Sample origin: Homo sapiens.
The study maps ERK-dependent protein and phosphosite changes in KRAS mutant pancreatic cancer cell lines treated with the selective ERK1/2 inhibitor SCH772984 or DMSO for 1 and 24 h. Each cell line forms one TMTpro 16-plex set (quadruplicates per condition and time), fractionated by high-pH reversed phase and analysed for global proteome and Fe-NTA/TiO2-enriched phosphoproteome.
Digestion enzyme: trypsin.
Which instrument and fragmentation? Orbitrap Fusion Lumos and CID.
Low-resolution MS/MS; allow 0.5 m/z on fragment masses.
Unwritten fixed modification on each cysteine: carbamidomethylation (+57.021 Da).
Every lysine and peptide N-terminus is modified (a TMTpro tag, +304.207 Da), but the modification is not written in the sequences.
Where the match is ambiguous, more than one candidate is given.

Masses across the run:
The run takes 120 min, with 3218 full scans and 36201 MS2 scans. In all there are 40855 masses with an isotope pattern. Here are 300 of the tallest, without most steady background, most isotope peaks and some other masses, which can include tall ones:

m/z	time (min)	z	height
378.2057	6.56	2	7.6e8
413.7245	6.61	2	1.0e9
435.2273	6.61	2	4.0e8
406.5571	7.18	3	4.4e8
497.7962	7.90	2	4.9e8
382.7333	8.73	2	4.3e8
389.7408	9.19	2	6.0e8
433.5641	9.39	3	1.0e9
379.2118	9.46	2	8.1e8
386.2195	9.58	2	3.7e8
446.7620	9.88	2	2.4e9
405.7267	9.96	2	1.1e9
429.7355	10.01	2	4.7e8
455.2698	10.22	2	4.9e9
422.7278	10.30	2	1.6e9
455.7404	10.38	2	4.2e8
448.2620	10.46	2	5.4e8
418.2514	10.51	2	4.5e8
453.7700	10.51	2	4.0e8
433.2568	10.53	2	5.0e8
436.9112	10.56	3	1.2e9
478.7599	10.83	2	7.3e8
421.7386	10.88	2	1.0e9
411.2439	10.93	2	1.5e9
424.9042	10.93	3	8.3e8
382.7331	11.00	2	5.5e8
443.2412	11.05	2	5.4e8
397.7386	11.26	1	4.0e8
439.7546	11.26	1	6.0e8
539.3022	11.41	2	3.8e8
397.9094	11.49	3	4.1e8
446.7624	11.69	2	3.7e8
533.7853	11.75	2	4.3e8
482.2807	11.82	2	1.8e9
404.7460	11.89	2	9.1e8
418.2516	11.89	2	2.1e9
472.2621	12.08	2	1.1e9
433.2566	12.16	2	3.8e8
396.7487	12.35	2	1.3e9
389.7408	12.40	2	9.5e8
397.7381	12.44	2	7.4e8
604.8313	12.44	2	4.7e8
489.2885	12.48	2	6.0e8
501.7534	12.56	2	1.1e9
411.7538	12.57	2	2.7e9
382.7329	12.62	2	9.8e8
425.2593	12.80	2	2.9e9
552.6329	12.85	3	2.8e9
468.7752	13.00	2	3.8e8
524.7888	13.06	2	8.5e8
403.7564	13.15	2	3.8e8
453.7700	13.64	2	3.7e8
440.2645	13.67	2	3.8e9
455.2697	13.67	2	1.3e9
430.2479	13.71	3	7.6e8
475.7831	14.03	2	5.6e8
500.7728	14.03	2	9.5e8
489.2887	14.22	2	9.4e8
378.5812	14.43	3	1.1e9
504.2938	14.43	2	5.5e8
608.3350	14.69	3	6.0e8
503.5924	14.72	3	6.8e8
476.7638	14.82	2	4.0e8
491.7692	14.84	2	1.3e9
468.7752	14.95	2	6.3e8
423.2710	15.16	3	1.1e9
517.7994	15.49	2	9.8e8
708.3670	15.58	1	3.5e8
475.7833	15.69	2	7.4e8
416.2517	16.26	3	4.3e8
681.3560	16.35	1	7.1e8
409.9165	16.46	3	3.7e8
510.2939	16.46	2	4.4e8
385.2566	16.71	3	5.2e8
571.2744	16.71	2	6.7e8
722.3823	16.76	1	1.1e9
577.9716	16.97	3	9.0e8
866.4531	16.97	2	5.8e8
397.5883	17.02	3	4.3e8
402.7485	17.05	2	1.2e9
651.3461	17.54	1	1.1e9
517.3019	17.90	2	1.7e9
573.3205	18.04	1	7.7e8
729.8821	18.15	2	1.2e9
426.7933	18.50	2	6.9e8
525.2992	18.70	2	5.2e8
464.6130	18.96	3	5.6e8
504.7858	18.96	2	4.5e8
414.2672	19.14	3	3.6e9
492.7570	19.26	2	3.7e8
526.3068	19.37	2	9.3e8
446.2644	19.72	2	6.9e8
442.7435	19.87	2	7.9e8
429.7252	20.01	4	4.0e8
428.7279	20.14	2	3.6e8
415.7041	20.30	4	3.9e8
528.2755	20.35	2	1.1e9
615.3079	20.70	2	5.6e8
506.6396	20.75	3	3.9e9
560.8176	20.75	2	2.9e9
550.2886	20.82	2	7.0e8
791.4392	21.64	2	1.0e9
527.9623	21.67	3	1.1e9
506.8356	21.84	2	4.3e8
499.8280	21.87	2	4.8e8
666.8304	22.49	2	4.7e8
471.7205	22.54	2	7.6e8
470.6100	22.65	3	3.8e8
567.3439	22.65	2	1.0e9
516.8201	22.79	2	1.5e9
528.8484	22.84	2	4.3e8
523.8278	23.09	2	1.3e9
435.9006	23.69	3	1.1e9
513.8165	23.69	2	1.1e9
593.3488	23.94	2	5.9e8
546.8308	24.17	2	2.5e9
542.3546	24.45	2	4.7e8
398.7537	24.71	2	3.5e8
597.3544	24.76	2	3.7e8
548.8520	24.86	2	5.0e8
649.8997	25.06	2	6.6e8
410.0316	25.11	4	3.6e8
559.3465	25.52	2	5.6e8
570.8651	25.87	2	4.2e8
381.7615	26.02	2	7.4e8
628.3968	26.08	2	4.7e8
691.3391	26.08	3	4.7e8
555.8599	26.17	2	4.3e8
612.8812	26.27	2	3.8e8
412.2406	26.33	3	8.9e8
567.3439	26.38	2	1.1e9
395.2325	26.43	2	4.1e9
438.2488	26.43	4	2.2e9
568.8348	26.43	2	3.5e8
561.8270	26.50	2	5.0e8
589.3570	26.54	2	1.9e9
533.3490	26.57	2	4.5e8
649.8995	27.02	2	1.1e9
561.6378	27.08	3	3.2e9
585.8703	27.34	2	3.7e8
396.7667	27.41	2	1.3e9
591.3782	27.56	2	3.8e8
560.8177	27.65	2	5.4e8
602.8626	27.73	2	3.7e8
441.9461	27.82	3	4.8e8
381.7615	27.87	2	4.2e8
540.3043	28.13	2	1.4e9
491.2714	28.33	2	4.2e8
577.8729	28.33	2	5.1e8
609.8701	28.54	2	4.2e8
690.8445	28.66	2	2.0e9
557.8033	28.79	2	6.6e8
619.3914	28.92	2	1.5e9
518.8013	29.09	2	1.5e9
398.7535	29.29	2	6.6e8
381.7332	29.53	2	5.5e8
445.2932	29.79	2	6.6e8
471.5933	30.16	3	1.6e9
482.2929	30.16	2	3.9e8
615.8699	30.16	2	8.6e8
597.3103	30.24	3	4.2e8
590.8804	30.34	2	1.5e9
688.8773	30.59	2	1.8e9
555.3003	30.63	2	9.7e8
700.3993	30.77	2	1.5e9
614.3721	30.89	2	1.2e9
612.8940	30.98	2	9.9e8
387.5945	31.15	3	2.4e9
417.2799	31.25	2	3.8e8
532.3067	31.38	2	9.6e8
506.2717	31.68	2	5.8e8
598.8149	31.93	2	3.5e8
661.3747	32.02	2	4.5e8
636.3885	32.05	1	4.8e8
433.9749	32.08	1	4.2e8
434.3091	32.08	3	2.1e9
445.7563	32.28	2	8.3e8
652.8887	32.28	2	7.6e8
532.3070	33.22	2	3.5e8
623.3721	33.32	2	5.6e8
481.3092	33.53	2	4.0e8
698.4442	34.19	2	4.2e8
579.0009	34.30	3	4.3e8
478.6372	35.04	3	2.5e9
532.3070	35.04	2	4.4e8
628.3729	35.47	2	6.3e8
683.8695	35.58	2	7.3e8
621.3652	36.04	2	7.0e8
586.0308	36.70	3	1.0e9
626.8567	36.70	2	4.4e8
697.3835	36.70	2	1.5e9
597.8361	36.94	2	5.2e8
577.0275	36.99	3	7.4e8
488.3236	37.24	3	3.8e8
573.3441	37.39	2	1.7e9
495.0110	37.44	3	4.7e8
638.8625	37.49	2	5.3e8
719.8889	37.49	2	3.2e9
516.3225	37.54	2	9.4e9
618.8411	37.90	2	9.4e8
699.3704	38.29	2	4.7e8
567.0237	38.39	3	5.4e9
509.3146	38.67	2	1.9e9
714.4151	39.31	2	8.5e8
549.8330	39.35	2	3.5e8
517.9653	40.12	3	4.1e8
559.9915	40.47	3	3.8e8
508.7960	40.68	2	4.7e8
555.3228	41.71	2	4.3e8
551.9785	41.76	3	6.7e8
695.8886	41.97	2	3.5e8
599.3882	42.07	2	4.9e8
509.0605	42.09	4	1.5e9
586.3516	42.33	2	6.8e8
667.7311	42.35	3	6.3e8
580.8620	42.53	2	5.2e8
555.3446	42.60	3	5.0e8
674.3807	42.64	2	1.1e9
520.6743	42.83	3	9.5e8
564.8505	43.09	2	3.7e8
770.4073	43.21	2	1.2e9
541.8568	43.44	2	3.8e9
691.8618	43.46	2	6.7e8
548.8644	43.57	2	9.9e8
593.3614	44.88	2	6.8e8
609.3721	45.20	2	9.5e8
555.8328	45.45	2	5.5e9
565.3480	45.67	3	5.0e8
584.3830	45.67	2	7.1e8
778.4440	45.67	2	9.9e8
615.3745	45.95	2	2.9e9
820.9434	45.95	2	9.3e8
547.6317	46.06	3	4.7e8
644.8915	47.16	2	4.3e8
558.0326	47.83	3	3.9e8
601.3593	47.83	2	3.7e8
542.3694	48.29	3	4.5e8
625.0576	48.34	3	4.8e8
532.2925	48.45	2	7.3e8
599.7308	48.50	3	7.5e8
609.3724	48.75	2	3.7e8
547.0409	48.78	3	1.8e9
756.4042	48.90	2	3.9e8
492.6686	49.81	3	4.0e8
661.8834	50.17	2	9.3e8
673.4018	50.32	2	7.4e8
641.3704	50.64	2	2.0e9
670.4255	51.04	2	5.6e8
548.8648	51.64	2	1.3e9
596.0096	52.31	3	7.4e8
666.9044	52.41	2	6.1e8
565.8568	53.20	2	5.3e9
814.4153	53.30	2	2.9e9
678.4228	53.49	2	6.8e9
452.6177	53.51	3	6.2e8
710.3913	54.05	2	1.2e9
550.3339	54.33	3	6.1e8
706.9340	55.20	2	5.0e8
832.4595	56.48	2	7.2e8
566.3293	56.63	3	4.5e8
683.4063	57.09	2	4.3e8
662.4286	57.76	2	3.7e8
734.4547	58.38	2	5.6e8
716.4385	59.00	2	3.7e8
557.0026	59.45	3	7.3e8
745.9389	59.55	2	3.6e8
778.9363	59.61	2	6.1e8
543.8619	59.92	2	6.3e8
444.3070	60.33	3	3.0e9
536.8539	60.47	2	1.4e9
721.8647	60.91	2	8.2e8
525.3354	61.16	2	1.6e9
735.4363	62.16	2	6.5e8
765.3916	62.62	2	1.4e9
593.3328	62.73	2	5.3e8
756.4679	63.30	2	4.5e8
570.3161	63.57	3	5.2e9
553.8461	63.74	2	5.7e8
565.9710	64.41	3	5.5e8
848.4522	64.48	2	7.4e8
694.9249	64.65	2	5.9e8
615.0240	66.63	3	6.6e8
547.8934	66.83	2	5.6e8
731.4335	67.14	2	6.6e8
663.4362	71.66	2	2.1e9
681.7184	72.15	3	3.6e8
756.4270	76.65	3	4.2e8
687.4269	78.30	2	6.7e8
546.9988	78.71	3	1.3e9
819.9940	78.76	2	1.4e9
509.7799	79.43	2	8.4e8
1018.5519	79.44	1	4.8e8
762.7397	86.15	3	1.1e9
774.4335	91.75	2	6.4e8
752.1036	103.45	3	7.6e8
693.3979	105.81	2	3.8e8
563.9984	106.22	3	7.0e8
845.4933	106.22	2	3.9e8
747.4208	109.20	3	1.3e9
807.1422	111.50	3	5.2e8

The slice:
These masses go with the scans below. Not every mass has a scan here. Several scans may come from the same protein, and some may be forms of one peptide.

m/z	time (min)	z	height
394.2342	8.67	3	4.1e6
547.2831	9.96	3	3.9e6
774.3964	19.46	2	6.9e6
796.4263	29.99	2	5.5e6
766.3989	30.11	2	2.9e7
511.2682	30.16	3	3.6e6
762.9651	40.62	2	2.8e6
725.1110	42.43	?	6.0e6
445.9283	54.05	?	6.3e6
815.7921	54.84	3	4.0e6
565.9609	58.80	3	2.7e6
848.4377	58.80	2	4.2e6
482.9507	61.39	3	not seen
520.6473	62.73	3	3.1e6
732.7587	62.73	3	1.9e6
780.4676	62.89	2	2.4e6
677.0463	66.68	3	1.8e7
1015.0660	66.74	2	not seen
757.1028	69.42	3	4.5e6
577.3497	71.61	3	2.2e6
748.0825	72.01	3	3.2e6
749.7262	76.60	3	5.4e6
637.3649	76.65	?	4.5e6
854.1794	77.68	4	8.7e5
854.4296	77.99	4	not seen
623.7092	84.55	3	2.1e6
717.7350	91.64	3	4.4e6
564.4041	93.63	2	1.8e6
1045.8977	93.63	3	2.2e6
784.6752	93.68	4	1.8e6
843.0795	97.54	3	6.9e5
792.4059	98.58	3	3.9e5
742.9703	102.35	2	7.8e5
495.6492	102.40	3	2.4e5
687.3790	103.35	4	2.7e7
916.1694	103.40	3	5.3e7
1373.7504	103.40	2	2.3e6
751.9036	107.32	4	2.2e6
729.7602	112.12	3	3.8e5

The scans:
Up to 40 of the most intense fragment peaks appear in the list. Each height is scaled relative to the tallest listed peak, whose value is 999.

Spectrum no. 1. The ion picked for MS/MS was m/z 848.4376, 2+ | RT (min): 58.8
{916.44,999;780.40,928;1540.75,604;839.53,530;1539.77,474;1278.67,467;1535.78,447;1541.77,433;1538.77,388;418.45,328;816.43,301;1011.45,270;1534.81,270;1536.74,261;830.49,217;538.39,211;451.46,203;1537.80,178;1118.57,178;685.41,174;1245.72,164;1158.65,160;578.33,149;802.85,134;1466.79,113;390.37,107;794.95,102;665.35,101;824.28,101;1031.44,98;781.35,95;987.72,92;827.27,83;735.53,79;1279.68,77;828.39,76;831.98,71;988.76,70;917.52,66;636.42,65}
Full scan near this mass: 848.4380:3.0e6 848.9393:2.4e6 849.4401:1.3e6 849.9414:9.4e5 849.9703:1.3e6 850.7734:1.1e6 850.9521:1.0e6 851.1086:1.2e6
Identified fragments: 451.46 is y(1) | 538.39 is y(2) | 685.41 is y(3) | 916.44 is y(5) | 1031.44 is y(6) | 1118.57 is y(7) | 1278.67 is y(8) | 418.45 is b(1) | 578.33 is b(2) | 665.35 is b(3) | 780.40 is b(4) | 1011.45 is b(6) | 1158.65 is b(7) | 1245.72 is b(8) | 390.37 is a(1) | 839.53 is precursor-H2O++ | 781.35 is b(4) 13C | 917.52 is y(5) 13C | 1279.68 is y(8) 13C
Leading candidate: LCSDACFSK [99%]

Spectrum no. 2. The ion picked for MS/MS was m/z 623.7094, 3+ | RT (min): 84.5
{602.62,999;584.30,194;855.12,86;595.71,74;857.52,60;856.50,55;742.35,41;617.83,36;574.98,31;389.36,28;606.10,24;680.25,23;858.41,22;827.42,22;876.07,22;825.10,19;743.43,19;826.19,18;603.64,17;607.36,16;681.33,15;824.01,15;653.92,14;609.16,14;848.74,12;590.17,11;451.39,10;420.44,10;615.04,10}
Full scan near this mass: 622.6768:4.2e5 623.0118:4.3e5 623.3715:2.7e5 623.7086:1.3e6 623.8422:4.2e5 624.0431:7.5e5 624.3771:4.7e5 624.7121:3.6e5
Identified fragments: 389.36 is y(4)++ | 595.71 is y(8)++ | 680.25 is b(3) | 617.83 is precursor-H2O+++
Leading candidate: LM[+15.9949]DLLGEGLKR [90%]

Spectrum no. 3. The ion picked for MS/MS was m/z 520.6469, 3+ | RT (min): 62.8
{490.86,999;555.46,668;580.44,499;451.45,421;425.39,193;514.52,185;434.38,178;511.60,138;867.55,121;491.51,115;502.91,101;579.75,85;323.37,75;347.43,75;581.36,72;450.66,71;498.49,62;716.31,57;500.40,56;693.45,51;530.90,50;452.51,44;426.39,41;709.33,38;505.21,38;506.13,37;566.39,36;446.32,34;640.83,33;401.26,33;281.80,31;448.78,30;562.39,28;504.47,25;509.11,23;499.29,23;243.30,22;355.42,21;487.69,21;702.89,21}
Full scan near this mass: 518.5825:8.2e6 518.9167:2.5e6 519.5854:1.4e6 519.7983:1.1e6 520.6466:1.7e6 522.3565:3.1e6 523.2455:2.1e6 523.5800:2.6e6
Identified fragments: 451.45 is y(1) | 580.44 is y(2) | 693.45 is y(3) | 867.55 is b(5) | 490.86 is b(6)++ | 555.46 is b(7)++ | 562.39 is y(2)-H2O | 425.39 is b(5)-H2O++ | 434.38 is b(5)++ or y(1)-NH3 | 452.51 is y(1) 13C | 581.36 is y(2) 13C
Leading candidate: QYISAIEK [95%]

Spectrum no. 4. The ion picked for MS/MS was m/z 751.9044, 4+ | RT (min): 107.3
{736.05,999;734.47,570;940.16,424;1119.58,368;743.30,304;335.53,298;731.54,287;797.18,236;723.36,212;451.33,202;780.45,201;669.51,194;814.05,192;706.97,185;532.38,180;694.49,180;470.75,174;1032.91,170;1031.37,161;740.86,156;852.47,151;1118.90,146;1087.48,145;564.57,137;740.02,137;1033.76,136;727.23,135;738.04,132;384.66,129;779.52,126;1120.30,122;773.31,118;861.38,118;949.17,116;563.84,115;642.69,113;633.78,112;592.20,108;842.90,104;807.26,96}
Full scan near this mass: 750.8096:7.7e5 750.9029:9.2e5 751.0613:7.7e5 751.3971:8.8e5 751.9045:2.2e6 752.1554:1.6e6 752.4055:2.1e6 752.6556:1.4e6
Identified fragments: 451.33 is y(1) | 694.49 is y(3) | 723.36 is y(10)++ | 797.18 is y(11)++ | 861.38 is y(12)++ | 940.16 is y(14)++ | 532.38 is b(2) | 669.51 is b(3) | 335.53 is b(3)++ | 470.75 is b(6)++ | 563.84 is b(7)++ | 706.97 is b(10)++ | 780.45 is b(11)++ | 1031.37 is b(16)++ | 814.05 is b(19)+++
Leading candidate: LNHVGDWGTQFGM[+15.9949]LIAHLQDK [99%]

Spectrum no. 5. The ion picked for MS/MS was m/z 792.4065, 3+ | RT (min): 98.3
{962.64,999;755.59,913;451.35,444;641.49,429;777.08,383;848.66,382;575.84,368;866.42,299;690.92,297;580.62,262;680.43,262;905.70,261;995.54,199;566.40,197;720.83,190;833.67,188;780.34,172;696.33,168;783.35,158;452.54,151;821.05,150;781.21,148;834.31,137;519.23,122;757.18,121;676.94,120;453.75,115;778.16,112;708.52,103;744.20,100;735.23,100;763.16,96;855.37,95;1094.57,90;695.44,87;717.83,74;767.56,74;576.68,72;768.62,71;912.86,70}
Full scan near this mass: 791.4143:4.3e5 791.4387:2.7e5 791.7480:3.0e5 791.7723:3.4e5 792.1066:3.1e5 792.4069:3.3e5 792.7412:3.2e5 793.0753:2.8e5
Identified fragments: 451.35 is y(1) | 566.40 is y(2) | 680.43 is y(3) | 866.42 is y(4) | 995.54 is y(5) | 1094.57 is y(6) | 519.23 is b(6)++ | 575.84 is b(7)++ | 641.49 is b(8)++ | 690.92 is b(9)++ | 755.59 is b(10)++ | 848.66 is b(11)++ | 905.70 is b(12)++ | 452.54 is y(1) 13C
Leading candidate: TFTDHMLMVEWNDK [99%]

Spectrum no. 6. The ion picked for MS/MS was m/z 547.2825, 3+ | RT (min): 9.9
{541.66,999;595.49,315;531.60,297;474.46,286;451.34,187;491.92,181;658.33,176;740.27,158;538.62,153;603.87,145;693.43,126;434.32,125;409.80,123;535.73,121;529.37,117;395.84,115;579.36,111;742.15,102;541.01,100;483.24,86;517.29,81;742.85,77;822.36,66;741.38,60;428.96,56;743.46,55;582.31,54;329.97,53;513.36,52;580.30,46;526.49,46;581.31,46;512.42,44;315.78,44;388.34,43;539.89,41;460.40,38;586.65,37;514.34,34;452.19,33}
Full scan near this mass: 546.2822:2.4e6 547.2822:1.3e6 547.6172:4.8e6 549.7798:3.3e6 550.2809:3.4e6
Identified fragments: 451.34 is y(1) | 579.36 is y(2) | 693.43 is y(3) | 822.36 is y(4) | 491.92 is y(5)++ | 603.87 is y(7)++ | 658.33 is b(3) | 409.80 is b(4)++ | 474.46 is b(5)++ | 531.60 is b(6)++ | 595.49 is b(7)++ | 434.32 is b(1) or y(1)-NH3 | 541.66 is precursor-H2O+++ | 452.19 is y(1) 13C | 580.30 is y(2) 13C
Leading candidate: ESHCENQK [99%]

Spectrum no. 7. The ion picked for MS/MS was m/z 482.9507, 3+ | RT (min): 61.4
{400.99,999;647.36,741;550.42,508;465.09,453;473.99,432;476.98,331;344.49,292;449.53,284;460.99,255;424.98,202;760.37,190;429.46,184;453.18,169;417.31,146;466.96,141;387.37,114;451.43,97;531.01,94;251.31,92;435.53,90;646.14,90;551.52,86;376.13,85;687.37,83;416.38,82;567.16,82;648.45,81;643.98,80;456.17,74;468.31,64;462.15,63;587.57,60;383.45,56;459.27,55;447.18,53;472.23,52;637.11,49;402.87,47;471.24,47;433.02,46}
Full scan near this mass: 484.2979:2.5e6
Identified fragments: 387.37 is y(3) | 550.42 is y(4) | 687.37 is y(5) | 344.49 is y(5)++ | 400.99 is y(6)++ | 647.36 is b(3) | 760.37 is b(4) | 531.01 is b(6)++ | 587.57 is b(7)++ | 637.11 is b(8)++ | 449.53 is b(5)++ or y(7)-H2O++ | 476.98 is precursor-H2O+++ | 551.52 is y(4) 13C | 648.45 is b(3) 13C
Leading candidate: NIDLHYIVR [99%]

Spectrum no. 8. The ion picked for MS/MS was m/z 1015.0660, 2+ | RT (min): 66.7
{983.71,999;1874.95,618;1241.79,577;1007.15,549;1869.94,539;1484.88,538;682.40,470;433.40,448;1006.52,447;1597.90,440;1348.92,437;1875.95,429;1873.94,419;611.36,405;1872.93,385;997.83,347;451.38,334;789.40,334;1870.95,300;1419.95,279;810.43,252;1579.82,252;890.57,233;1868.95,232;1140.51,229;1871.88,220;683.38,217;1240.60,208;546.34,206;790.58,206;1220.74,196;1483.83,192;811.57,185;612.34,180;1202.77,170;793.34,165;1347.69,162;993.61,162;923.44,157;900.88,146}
Identified fragments: 451.38 is y(1) | 611.36 is y(2) | 682.40 is y(3) | 810.43 is y(4) | 923.44 is y(5) | 1240.60 is y(8) | 1483.83 is y(11) | 546.34 is b(2) | 789.40 is b(5) | 890.57 is b(6) | 1347.69 is b(10) | 793.34 is y(4)-NH3 | 993.61 is y(6)-NH3 | 1579.82 is y(12)-NH3 | 1202.77 is b(9)-NH3 | 433.40 is b(1) or y(1)-H2O | 1006.52 is precursor-H2O++ | 612.34 is y(2) 13C | 683.38 is y(3) 13C | 790.58 is b(5) 13C
Leading candidate: QIGSVTESLQACK [70%] or QIGSVTESIQACK [30%]

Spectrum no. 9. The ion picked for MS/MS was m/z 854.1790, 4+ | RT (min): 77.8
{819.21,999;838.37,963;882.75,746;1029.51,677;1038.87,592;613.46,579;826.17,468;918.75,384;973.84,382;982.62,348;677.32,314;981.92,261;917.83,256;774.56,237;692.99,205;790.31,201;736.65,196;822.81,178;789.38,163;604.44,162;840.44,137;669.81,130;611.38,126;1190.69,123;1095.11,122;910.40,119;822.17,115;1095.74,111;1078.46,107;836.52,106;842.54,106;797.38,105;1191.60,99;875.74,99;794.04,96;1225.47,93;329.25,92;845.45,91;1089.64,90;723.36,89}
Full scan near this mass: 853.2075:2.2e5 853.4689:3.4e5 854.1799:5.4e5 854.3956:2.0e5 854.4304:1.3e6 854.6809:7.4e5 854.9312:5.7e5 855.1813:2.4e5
Identified fragments: 329.25 is y(3) | 774.56 is y(10)++ | 882.75 is y(12)++ | 917.83 is y(13)++ | 981.92 is y(14)++ | 1038.87 is y(15)++ | 1095.11 is y(16)++ | 822.81 is y(18)+++ | 789.38 is b(4) | 1078.46 is b(6) | 1225.47 is b(7) | 613.46 is b(7)++ | 826.17 is b(11)++ | 692.99 is y(9)++ or y(15)+++ | 1029.51 is b(20)+++ or y(15)-H2O++
Leading candidate: QLDQCEM[+15.9949]ILQASEYEDLEHKPGR [99%]

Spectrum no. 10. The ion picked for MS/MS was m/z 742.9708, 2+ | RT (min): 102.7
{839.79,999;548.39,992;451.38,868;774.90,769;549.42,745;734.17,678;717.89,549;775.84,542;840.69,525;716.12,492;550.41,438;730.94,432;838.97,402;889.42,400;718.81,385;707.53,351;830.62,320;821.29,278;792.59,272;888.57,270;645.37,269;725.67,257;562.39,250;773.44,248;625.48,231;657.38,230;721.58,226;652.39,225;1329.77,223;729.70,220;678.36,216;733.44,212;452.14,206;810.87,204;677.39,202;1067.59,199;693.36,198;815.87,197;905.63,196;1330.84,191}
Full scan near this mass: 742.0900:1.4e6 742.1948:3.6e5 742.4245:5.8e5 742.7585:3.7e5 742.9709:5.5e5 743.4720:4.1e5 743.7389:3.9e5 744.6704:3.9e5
Identified fragments: 451.38 is y(1) | 693.36 is y(3) | 1067.59 is y(6) | 645.37 is b(3) | 792.59 is b(4) | 905.63 is b(5) | 562.39 is y(2)-H2O | 888.57 is b(5)-NH3 | 734.17 is precursor-H2O++
Leading candidate: LNLFLEK [90%]

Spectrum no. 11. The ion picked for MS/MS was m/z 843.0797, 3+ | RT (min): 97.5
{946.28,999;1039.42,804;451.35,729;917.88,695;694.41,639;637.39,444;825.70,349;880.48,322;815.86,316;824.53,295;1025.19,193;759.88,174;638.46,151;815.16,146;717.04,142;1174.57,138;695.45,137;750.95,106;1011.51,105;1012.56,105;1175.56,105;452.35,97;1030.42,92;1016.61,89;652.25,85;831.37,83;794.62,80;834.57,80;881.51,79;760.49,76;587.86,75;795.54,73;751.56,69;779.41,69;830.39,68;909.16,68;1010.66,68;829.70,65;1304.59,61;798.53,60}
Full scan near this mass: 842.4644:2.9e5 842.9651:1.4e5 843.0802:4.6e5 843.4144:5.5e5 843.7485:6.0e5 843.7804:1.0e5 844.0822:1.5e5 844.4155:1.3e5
Identified fragments: 451.35 is y(1) | 637.39 is y(2) | 694.41 is y(3) | 779.41 is b(4) | 1011.51 is b(6) | 1174.57 is b(7) | 587.86 is b(7)++ | 652.25 is b(8)++ | 759.88 is b(10)++ | 917.88 is b(12)++ | 946.28 is b(13)++ | 1039.42 is b(14)++ | 750.95 is b(10)-H2O++ | 824.53 is y(10)++ or b(11)++ | 880.48 is y(4) or b(5) | 1030.42 is b(14)-H2O++ or b(14)-NH3++ | 452.35 is y(1) 13C | 638.46 is y(2) 13C | 695.45 is y(3) 13C | 1175.56 is b(7) 13C
Leading candidate: TNMQTMYEQSEWGWK [99%]

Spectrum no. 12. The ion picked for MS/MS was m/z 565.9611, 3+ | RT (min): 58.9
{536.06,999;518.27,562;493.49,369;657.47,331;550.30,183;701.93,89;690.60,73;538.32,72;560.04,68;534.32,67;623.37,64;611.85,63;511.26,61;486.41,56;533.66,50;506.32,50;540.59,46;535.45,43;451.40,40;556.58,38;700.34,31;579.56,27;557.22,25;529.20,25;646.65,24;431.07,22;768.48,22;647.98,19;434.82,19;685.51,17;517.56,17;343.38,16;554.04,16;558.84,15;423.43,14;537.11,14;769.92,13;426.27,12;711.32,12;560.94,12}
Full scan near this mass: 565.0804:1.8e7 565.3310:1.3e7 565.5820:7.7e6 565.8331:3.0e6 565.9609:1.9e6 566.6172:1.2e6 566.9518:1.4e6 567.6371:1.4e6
Identified fragments: 451.40 is y(1) | 538.32 is y(2) | 506.32 is b(6)++ | 623.37 is b(8)++ | 550.30 is a(2)
Leading candidate: LCSDACFSK [90%]

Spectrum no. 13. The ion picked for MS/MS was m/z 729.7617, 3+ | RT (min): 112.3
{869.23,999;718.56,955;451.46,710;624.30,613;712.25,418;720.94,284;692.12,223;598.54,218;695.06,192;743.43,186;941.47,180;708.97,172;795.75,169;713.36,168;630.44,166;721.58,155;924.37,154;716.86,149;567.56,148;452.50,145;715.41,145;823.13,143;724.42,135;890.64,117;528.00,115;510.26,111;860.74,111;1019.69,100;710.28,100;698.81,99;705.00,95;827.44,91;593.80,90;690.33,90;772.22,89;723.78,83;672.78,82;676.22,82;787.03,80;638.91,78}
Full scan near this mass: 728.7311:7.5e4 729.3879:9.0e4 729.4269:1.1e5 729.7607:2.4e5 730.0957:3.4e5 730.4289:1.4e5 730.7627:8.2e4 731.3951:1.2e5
Identified fragments: 451.46 is y(1) | 598.54 is y(2) | 712.25 is y(3) | 827.44 is y(4) | 941.47 is y(5) | 528.00 is y(6)++ | 630.44 is b(3) | 743.43 is b(4) | 890.64 is b(5) | 1019.69 is b(6) | 510.26 is b(6)++ | 567.56 is b(7)++ | 624.30 is b(8)++ | 795.75 is b(11)++ | 869.23 is b(12)++ | 723.78 is precursor-H2O+++ | 452.50 is y(1) 13C | 713.36 is y(3) 13C
Leading candidate: LLVIFENINDNFK [99%]

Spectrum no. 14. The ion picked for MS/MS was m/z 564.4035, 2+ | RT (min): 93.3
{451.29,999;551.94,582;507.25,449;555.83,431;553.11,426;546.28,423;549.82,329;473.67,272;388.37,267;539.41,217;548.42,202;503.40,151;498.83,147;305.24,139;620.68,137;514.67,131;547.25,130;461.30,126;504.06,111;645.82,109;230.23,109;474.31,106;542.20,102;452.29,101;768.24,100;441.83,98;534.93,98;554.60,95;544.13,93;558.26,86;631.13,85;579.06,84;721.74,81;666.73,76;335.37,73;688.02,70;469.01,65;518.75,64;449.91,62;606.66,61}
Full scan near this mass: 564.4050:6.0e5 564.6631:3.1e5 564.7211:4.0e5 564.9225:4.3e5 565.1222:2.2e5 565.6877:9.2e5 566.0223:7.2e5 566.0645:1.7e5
Identified fragments: no ion series assigned
Leading candidate: unknown

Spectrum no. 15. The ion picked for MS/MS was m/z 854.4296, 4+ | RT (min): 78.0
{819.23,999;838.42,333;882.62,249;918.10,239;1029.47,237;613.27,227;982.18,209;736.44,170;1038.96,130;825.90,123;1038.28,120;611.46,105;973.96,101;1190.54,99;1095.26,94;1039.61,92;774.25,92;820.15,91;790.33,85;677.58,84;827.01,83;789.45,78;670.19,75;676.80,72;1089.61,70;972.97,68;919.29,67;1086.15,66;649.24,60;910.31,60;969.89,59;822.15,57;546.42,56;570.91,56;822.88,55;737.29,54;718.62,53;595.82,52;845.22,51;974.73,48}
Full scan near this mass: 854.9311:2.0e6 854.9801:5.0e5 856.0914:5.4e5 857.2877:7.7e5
Identified fragments: 570.91 is y(7)++ | 882.62 is y(12)++ | 918.10 is y(13)++ | 982.18 is y(14)++ | 1038.96 is y(15)++ | 1095.26 is y(16)++ | 546.42 is b(2) | 789.45 is b(4) | 825.90 is b(11)++ | 972.97 is y(14)-H2O++ | 1086.15 is y(16)-H2O++ | 1029.47 is b(20)+++ or y(15)-H2O++
Leading candidate: QLDQCEM[+15.9949]ILQASEYEDLEHKPGR selected as M+1 [99%]

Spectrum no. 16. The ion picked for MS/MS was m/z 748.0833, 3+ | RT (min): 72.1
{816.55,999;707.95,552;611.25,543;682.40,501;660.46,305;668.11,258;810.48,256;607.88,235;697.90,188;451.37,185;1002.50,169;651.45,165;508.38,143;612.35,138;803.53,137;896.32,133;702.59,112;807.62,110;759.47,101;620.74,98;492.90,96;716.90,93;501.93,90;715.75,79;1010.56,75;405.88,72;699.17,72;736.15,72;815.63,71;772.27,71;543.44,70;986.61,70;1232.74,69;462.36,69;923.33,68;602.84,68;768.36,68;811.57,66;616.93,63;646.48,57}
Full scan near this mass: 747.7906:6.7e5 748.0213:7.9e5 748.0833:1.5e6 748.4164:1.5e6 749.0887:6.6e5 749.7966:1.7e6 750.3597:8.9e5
Identified fragments: 451.37 is y(1) | 611.25 is y(2) | 682.40 is y(3) | 810.48 is y(4) | 405.88 is y(4)++ | 462.36 is y(5)++ | 1010.56 is y(6) | 620.74 is y(8)++ | 646.48 is b(3) | 759.47 is b(4) | 1002.50 is b(7) | 501.93 is b(7)++ | 1232.74 is b(9) | 616.93 is b(9)++ | 660.46 is b(10)++ | 716.90 is b(11)++ | 896.32 is b(14)++ | 492.90 is b(7)-H2O++ | 543.44 is b(8)-H2O++ | 607.88 is b(9)-H2O++ | 651.45 is b(10)-H2O++ | 707.95 is b(11)-H2O++ | 807.62 is b(13)-H2O++ | 816.55 is b(5) or b(13)++ | 612.35 is y(2) 13C | 811.57 is y(4) 13C
Leading candidate: VNQIGSVTESLQACK [80%] or VNQIGSVTESIQACK [20%]

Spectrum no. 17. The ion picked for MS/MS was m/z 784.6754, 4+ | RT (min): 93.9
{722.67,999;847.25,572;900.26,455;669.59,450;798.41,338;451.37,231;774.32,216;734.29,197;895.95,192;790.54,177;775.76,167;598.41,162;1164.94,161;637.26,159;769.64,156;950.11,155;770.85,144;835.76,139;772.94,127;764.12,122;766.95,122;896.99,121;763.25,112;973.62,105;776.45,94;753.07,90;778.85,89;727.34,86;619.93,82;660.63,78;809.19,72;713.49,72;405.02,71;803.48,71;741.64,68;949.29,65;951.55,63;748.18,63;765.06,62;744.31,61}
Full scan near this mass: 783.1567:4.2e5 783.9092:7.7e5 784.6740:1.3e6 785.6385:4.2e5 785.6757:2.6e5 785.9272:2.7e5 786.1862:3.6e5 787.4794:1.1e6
Identified fragments: 451.37 is y(1) | 598.41 is y(2) | 405.02 is y(4)++ | 722.67 is y(10)++ | 778.85 is y(11)++ | 835.76 is y(12)++ | 900.26 is y(13)++ | 727.34 is b(3) | 798.41 is b(4) | 619.93 is b(8)++ | 669.59 is b(9)++ | 847.25 is b(12)++ | 1164.94 is b(18)++ | 790.54 is b(11)++ or y(4)-H2O
Leading candidate: MQYAPNTQVEILPQGHESPIFK [99%]

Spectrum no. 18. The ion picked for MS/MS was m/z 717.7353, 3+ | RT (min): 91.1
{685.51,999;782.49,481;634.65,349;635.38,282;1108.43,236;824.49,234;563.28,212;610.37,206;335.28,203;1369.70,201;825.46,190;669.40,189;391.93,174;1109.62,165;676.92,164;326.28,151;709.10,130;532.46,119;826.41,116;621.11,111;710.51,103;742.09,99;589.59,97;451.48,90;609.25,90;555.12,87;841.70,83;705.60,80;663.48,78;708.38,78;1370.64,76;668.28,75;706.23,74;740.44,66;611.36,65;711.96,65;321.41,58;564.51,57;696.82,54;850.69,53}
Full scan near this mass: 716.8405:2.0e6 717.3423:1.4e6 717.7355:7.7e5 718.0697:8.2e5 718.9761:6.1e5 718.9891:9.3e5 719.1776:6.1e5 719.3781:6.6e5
Identified fragments: 740.44 is y(6) | 1369.70 is y(12) | 685.51 is y(12)++ | 742.09 is y(13)++ | 532.46 is b(2) | 669.40 is b(3) | 335.28 is b(3)++ | 782.49 is b(4) | 391.93 is b(4)++ | 621.11 is b(8)++ | 706.23 is b(10)++ | 711.96 is precursor-H2O+++ | 1370.64 is y(12) 13C
Leading candidate: NLHIPTMENGPELILR [90%]

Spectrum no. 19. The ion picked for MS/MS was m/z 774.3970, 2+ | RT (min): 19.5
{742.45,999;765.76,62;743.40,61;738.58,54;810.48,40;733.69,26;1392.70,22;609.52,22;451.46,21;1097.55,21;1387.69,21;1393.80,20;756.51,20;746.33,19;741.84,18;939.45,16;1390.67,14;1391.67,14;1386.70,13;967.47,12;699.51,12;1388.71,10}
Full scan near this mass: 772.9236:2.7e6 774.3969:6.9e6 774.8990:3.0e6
Identified fragments: 451.46 is y(1) | 609.52 is y(3) | 738.58 is y(4) | 810.48 is b(4) | 939.45 is b(5) | 1097.55 is b(7)
Leading candidate: M[+15.9949]ENDESAK [90%]

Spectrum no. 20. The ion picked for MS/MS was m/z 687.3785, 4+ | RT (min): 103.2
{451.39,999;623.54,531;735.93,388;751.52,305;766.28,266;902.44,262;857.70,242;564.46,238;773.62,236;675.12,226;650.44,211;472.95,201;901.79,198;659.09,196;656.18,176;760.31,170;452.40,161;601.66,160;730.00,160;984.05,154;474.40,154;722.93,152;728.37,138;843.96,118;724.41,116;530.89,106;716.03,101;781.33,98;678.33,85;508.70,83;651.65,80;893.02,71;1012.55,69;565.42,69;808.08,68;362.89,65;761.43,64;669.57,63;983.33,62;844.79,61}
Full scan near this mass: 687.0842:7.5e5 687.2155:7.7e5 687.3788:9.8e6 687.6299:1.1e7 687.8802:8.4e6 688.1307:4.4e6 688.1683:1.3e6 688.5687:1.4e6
Identified fragments: 451.39 is y(1) | 564.46 is y(2) | 724.41 is y(3) | 362.89 is y(3)++ | 781.33 is y(4) | 472.95 is y(5)++ | 601.66 is y(8)++ | 716.03 is y(10)++ | 751.52 is y(11)++ | 843.96 is y(13)++ | 623.54 is b(9)++ | 659.09 is b(10)++ | 722.93 is b(11)++ | 773.62 is b(12)++ | 902.44 is b(15)++ | 808.08 is b(13)-H2O++ | 857.70 is b(14)-H2O++ | 893.02 is b(15)-H2O++ | 452.40 is y(1) 13C | 565.42 is y(2) 13C
Leading candidate: VLTAEELNAAQTSVAYGCIK [99%]

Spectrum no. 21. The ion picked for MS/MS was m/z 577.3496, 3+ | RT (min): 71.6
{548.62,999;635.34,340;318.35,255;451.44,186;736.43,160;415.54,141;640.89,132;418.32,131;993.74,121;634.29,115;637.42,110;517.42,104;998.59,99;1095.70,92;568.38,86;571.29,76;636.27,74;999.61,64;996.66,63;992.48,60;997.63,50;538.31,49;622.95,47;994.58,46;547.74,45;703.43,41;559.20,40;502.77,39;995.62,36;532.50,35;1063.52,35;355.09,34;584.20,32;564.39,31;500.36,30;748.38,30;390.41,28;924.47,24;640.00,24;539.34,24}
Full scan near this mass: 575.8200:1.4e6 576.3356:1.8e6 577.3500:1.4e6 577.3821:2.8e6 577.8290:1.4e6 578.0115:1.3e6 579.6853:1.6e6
Identified fragments: 451.44 is y(1) | 538.31 is y(2) | 635.34 is y(3) | 318.35 is y(3)++ | 748.38 is y(4) | 500.36 is y(7)++ | 634.29 is b(3) | 1095.70 is b(8) | 703.43 is a(4) | 548.62 is b(8)++ or y(8)++ | 636.27 is y(3) 13C
Leading candidate: ELSPPPGLPSK [99%]

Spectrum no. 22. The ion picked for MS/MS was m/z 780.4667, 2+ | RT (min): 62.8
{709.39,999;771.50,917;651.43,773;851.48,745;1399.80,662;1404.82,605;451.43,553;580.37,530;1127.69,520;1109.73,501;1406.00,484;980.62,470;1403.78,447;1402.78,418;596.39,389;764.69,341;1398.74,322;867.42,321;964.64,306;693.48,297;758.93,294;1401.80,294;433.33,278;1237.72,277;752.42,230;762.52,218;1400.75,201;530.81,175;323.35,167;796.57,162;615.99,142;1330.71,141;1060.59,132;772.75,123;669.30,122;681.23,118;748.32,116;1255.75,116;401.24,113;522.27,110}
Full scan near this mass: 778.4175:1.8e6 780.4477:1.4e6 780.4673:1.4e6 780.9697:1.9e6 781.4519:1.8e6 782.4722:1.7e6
Same neutral mass as scan 3, at another charge and at about the same time. The peaks in common include scan 3's b(5), y(1), y(2) and y(3).
Identified fragments: 451.43 is y(1) | 580.37 is y(2) | 693.48 is y(3) | 764.69 is y(4) | 851.48 is y(5) | 964.64 is y(6) | 1127.69 is y(7) | 433.33 is b(1) | 596.39 is b(2) | 709.39 is b(3) | 796.57 is b(4) | 867.42 is b(5) | 980.62 is b(6) | 1109.73 is b(7) | 771.50 is precursor-H2O++
Leading candidate: QYISAIEK [99%]

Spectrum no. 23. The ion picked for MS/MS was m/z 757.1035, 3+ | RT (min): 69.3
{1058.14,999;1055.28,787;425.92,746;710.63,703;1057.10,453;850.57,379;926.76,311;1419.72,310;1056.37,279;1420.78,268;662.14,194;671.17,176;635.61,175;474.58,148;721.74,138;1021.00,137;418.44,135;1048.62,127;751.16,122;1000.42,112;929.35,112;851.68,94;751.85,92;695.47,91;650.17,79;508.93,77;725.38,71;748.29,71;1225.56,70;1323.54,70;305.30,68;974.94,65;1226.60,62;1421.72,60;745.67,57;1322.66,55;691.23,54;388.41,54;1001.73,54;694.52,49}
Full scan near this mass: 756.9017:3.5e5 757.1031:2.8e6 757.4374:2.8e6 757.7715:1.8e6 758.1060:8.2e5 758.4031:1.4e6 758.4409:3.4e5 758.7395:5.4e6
Identified fragments: 695.47 is y(6) | 929.35 is y(8) | 1000.42 is y(9) | 1225.56 is y(11) | 1322.66 is y(12) | 1419.72 is y(13) | 710.63 is y(13)++ | 926.76 is y(14)++ | 418.44 is b(1) | 850.57 is b(2) | 425.92 is b(2)++ | 474.58 is b(3)++ | 635.61 is b(6)++ | 671.17 is b(7)++ | 974.94 is b(13)++ | 305.30 is y(2)-NH3 | 662.14 is y(12)++ or b(7)-H2O++ | 751.16 is precursor-H2O+++ | 851.68 is b(2) 13C | 1226.60 is y(11) 13C | 1420.78 is y(13) 13C
Leading candidate: LKPPPQASFTSNAFR [99%]

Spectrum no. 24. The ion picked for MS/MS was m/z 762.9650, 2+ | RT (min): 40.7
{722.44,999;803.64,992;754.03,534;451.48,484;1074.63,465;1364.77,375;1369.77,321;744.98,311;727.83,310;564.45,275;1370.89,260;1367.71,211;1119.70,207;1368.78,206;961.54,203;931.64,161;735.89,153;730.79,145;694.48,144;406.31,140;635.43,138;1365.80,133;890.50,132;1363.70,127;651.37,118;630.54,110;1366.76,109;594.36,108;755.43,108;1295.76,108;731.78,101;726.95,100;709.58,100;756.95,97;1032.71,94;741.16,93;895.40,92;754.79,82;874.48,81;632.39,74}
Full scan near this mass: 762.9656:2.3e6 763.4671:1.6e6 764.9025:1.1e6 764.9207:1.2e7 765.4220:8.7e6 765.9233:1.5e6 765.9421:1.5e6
Identified fragments: 451.48 is y(1) | 564.45 is y(2) | 635.43 is y(3) | 803.64 is y(5) | 874.48 is y(6) | 931.64 is y(7) | 1032.71 is y(8) | 1119.70 is y(9) | 406.31 is b(1) | 594.36 is b(3) | 651.37 is b(4) | 722.44 is b(5) | 890.50 is b(7) | 961.54 is b(8) | 1074.63 is b(9) | 694.48 is a(5) | 754.03 is precursor-H2O++
Leading candidate: TSTGAPAAIK [99%]

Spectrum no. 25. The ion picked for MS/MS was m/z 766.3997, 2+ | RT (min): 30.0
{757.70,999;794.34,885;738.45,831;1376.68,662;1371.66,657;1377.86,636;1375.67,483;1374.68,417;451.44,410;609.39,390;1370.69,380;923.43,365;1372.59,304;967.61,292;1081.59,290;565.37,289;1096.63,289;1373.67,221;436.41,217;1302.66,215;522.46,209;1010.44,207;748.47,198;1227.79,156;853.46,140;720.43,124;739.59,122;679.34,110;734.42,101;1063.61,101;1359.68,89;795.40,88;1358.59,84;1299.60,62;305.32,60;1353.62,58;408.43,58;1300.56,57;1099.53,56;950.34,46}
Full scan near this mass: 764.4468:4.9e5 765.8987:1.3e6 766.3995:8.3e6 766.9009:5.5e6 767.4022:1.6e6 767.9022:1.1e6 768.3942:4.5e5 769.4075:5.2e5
Relative to scan 19, this peptide measures about 15.99 Da lighter. The peaks in common include that scan's y(1), y(3) and y(4). Moved by the same mass: that scan's b(4) to 794.34, b(5) to 923.43, b(7) to 1081.59.
Identified fragments: 451.44 is y(1) | 522.46 is y(2) | 609.39 is y(3) | 738.45 is y(4) | 853.46 is y(5) | 967.61 is y(6) | 1096.63 is y(7) | 436.41 is b(1) | 565.37 is b(2) | 679.34 is b(3) | 794.34 is b(4) | 923.43 is b(5) | 1010.44 is b(6) | 1081.59 is b(7) | 720.43 is y(4)-H2O | 950.34 is y(6)-NH3 | 1063.61 is b(7)-H2O | 408.43 is a(1) | 757.70 is precursor-H2O++ | 739.59 is y(4) 13C | 795.40 is b(4) 13C
Leading candidate: MENDESAK [99%]

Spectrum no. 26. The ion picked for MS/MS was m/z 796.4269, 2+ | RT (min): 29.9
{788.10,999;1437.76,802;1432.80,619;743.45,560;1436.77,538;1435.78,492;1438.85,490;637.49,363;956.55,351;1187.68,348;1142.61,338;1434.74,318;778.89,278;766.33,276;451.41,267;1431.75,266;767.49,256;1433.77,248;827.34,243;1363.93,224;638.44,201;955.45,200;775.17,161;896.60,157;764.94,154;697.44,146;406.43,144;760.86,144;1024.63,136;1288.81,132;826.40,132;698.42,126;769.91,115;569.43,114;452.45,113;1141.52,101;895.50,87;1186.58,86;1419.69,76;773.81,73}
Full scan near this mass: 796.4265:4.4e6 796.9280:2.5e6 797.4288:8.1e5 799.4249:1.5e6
Identified fragments: 451.41 is y(1) | 637.49 is y(3) | 766.33 is y(4) | 895.50 is y(5) | 1186.58 is y(7) | 406.43 is b(1) | 569.43 is b(2) | 697.44 is b(3) | 826.40 is b(4) | 955.45 is b(5) | 1141.52 is b(7) | 452.45 is y(1) 13C | 638.44 is y(3) 13C
Leading candidate: TYQEEGEK [99%]

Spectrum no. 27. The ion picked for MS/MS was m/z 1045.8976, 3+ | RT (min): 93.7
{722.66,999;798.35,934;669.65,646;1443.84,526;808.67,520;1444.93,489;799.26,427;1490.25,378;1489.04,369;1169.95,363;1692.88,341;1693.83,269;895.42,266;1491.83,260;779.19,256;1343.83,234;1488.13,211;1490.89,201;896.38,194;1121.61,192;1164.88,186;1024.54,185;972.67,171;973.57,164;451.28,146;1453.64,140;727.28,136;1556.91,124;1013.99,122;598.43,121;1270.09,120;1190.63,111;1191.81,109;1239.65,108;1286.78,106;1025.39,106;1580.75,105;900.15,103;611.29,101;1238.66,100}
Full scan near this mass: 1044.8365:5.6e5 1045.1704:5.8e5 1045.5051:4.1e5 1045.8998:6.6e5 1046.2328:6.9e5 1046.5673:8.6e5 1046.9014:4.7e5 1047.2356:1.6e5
Same neutral mass as scan 17, in a different charge state and at about the same time. The peaks in common include scan 17's b(3), b(4), b(18)++, y(1), y(2), y(10)++, y(11)++ and y(13)++.
Identified fragments: 451.28 is y(1) | 598.43 is y(2) | 808.67 is y(4) | 1024.54 is y(6) | 1443.84 is y(10) | 722.66 is y(10)++ | 1556.91 is y(11) | 779.19 is y(11)++ | 900.15 is y(13)++ | 1013.99 is y(15)++ | 1169.95 is y(18)++ | 1286.78 is y(20)++ | 727.28 is b(3) | 798.35 is b(4) | 1238.66 is b(8) | 1692.88 is b(12) | 1164.88 is b(18)++ | 1270.09 is b(20)++ | 895.42 is b(5) or b(13)++ | 799.26 is b(4) 13C | 1025.39 is y(6) 13C | 1444.93 is y(10) 13C | 1693.83 is b(12) 13C
Leading candidate: MQYAPNTQVEILPQGHESPIFK [99%]

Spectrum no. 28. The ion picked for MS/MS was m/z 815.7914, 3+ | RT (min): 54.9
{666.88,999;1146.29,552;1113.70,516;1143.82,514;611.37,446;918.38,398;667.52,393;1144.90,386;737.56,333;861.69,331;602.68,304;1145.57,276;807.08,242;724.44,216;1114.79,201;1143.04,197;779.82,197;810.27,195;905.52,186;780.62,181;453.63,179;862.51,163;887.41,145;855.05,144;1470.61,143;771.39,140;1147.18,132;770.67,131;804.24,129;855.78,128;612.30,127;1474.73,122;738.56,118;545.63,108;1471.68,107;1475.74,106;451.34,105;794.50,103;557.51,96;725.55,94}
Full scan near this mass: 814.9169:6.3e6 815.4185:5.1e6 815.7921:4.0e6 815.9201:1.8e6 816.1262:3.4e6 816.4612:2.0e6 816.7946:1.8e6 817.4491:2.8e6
Identified fragments: 451.34 is y(1) | 611.37 is y(2) | 724.44 is y(3) | 887.41 is y(4) | 1113.70 is y(6) | 557.51 is y(6)++ | 855.05 is y(12)++ | 737.56 is b(1) | 905.52 is b(3) | 453.63 is b(3)++ | 545.63 is b(5)++ | 602.68 is b(6)++ | 666.88 is b(7)++ | 779.82 is b(9)++ | 861.69 is b(10)++ | 918.38 is b(11)++ | 612.30 is y(2) 13C | 725.55 is y(3) 13C | 738.56 is b(1) 13C | 1114.79 is y(6) 13C
Leading candidate: KPAPSNEPEYLCK [99%]

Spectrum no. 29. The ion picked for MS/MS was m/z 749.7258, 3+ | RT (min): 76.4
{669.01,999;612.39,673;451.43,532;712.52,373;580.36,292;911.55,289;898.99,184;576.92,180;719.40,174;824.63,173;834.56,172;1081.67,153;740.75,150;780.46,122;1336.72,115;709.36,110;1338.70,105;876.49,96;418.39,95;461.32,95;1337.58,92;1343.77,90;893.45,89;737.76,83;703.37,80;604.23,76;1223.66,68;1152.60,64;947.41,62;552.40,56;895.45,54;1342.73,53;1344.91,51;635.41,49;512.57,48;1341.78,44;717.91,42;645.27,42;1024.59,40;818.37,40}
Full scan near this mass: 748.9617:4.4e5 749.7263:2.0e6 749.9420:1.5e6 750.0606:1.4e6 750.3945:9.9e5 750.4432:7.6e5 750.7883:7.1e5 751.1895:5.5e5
Identified fragments: 451.43 is y(1) | 580.36 is y(2) | 709.36 is y(3) | 824.63 is y(4) | 911.55 is y(5) | 1024.59 is y(6) | 635.41 is b(3) | 876.49 is b(5) | 1152.60 is b(7) | 576.92 is b(7)++ | 1223.66 is b(8) | 612.39 is b(8)++ | 1336.72 is b(9) | 669.01 is b(9)++ | 712.52 is b(10)++ | 834.56 is b(12)++ | 898.99 is b(13)++ | 893.45 is y(5)-H2O | 703.37 is b(10)-H2O++ | 1337.58 is b(9) 13C
Leading candidate: DSQLQFEAISDEEK [99%]

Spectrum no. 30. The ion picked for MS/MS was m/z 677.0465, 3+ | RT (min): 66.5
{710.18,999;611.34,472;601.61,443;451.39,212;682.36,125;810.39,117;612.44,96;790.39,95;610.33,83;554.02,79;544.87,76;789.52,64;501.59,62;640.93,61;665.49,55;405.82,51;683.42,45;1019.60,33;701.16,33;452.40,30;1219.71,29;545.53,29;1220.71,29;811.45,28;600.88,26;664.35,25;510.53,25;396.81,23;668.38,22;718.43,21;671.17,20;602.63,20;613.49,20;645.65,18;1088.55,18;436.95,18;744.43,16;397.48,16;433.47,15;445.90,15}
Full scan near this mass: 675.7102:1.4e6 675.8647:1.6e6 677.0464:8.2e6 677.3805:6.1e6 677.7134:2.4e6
Identified fragments: 451.39 is y(1) | 611.34 is y(2) | 682.36 is y(3) | 810.39 is y(4) | 405.82 is y(4)++ | 789.52 is b(5) | 1019.60 is b(7) | 510.53 is b(7)++ | 554.02 is b(8)++ | 1219.71 is b(9) | 610.33 is b(9)++ | 710.18 is b(11)++ | 664.35 is y(3)-H2O | 544.87 is b(8)-H2O++ | 601.61 is b(9)-H2O++ | 671.17 is precursor-H2O+++ | 452.40 is y(1) 13C | 612.44 is y(2) 13C | 683.42 is y(3) 13C | 811.45 is y(4) 13C
Leading candidate: QIGSVTESLQACK [70%] or QIGSVTESIQACK [30%]

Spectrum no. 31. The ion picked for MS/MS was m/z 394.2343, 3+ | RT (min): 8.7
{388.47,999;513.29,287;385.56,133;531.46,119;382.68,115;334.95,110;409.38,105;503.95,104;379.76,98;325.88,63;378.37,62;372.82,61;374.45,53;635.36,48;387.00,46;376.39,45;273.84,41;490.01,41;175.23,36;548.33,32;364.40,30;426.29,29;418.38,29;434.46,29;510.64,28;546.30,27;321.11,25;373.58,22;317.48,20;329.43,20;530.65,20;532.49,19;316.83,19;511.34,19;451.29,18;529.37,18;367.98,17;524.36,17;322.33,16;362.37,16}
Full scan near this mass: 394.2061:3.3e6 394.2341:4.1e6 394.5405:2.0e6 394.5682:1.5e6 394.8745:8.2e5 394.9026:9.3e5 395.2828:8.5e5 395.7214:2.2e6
Identified fragments: 175.23 is y(1) | 426.29 is y(3) | 513.29 is y(4) | 382.68 is y(6)++ | 418.38 is b(1) | 531.46 is b(2) | 334.95 is b(3)++ | 378.37 is b(4)++ | 503.95 is b(6)++ | 388.47 is precursor-H2O+++ | 532.49 is b(2) 13C
Leading candidate: LIHSNHR [98%]

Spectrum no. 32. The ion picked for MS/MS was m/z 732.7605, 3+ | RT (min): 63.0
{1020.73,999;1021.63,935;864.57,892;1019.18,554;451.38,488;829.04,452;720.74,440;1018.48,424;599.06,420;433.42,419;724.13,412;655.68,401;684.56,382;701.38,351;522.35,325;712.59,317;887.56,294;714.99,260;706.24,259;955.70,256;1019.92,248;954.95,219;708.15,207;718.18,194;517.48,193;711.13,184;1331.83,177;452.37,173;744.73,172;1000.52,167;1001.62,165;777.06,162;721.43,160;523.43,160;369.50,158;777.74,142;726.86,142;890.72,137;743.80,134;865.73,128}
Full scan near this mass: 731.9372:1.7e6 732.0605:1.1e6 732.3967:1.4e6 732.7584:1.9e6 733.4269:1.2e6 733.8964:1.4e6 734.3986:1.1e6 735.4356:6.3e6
Identified fragments: 887.56 is y(8) | 1000.52 is y(9) | 1331.83 is y(12) | 369.50 is b(1)++ | 433.42 is b(2)++ | 517.48 is b(4)++ | 599.06 is b(5)++ | 655.68 is b(6)++ | 712.59 is b(8)++ | 777.06 is b(9)++ | 890.72 is b(11)++ | 954.95 is b(12)++ | 721.43 is y(13)-H2O++ | 726.86 is precursor-H2O+++
Leading candidate: KQPAYLGGENLELR [99%]

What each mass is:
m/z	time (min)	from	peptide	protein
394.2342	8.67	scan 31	LIHSNHR	TIMM10B
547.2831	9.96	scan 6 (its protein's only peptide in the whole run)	ESHCENQK	BRD1 (rests on one peptide)
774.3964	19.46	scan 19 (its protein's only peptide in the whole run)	M[+15.9949]ENDESAK	MYEF2 (rests on one peptide)
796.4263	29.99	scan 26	TYQEEGEK	PNMA2
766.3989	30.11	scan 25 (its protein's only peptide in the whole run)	MENDESAK	MYEF2 (rests on one peptide)
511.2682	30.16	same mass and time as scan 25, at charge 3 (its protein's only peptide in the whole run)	MENDESAK	MYEF2 (rests on one peptide)
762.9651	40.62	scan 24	TSTGAPAAIK	CAPG
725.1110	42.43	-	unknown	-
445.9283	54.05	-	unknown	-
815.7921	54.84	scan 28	KPAPSNEPEYLCK	CHD2
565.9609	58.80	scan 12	LCSDACFSK	ZMYM4 (or a close relative)
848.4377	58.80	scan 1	LCSDACFSK	ZMYM4 (or a close relative)
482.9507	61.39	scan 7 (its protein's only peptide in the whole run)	NIDLHYIVR	MARCHF6 (rests on one peptide)
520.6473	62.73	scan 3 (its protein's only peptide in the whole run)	QYISAIEK	CCDC91 (rests on one peptide)
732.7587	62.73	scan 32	KQPAYLGGENLELR	CHD2
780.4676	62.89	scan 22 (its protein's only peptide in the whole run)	QYISAIEK	CCDC91 (rests on one peptide)
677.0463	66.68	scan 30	QIGSVTESLQACK (I or L uncertain)	ENO1 (or a close relative)
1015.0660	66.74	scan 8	QIGSVTESLQACK (I or L uncertain)	ENO1 (or a close relative)
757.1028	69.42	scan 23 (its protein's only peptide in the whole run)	LKPPPQASFTSNAFR	C2orf49 (rests on one peptide)
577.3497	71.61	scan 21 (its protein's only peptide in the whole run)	ELSPPPGLPSK	KIF21A (rests on one peptide)
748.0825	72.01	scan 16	VNQIGSVTESLQACK (I or L uncertain)	ENO1 (or a close relative)
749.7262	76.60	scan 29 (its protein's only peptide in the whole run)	DSQLQFEAISDEEK	PRIM2 (rests on one peptide)
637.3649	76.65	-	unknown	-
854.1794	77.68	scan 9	QLDQCEM[+15.9949]ILQASEYEDLEHKPGR	HDDC2
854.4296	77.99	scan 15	QLDQCEM[+15.9949]ILQASEYEDLEHKPGR selected as M+1	HDDC2
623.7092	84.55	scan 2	LM[+15.9949]DLLGEGLKR	RARS1
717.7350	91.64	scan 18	NLHIPTMENGPELILR	BCAT2
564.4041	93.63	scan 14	unknown	-
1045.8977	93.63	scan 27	MQYAPNTQVEILPQGHESPIFK	CAPG
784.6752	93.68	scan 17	MQYAPNTQVEILPQGHESPIFK	CAPG
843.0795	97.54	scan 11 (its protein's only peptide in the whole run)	TNMQTMYEQSEWGWK	NAA40 (rests on one peptide)
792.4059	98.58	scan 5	TFTDHMLMVEWNDK	BCAT2
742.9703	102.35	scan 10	LNLFLEK	PNMA2
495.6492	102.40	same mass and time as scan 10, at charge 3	LNLFLEK	PNMA2
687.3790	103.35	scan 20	VLTAEELNAAQTSVAYGCIK	RARS1
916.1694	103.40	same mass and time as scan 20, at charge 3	VLTAEELNAAQTSVAYGCIK	RARS1
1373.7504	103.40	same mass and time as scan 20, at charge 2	VLTAEELNAAQTSVAYGCIK	RARS1
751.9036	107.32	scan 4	LNHVGDWGTQFGM[+15.9949]LIAHLQDK	RARS1
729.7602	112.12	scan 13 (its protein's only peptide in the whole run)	LLVIFENINDNFK	ARMCX3 (rests on one peptide)

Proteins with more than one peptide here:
- Scans 2, 4 and 20: 3 peptides of Arginine--tRNA ligase, cytoplasmic (RARS1, P54136). These scans cover residues 235-255, 462-472 and 485-504 of its 660 residues.
- Scans 5 and 18: 2 peptides of Branched-chain-amino-acid aminotransferase, mitochondrial (BCAT2, O15382). These scans cover residues 60-73 and 356-371 of its 392 residues.
- Scans 8, 16 and 30: 2 peptides of Alpha-enolase (ENO1, P06733). These scans cover residues 344-358 of its 434 residues. Each could also come from a close relative.
- Scans 10 and 26: 2 peptides of Paraneoplastic antigen Ma2 (PNMA2, Q9UL42). These scans cover residues 106-112 and 257-264 of its 364 residues.
- Scans 17, 24 and 27: 2 peptides of Macrophage-capping protein (CAPG, P40121). These scans cover residues 128-137 and 320-341 of its 348 residues.
- Scans 28 and 32: 2 peptides of Chromodomain-helicase-DNA-binding protein 2 (CHD2, O14647). These scans cover residues 404-416 and 472-485 of its 1828 residues.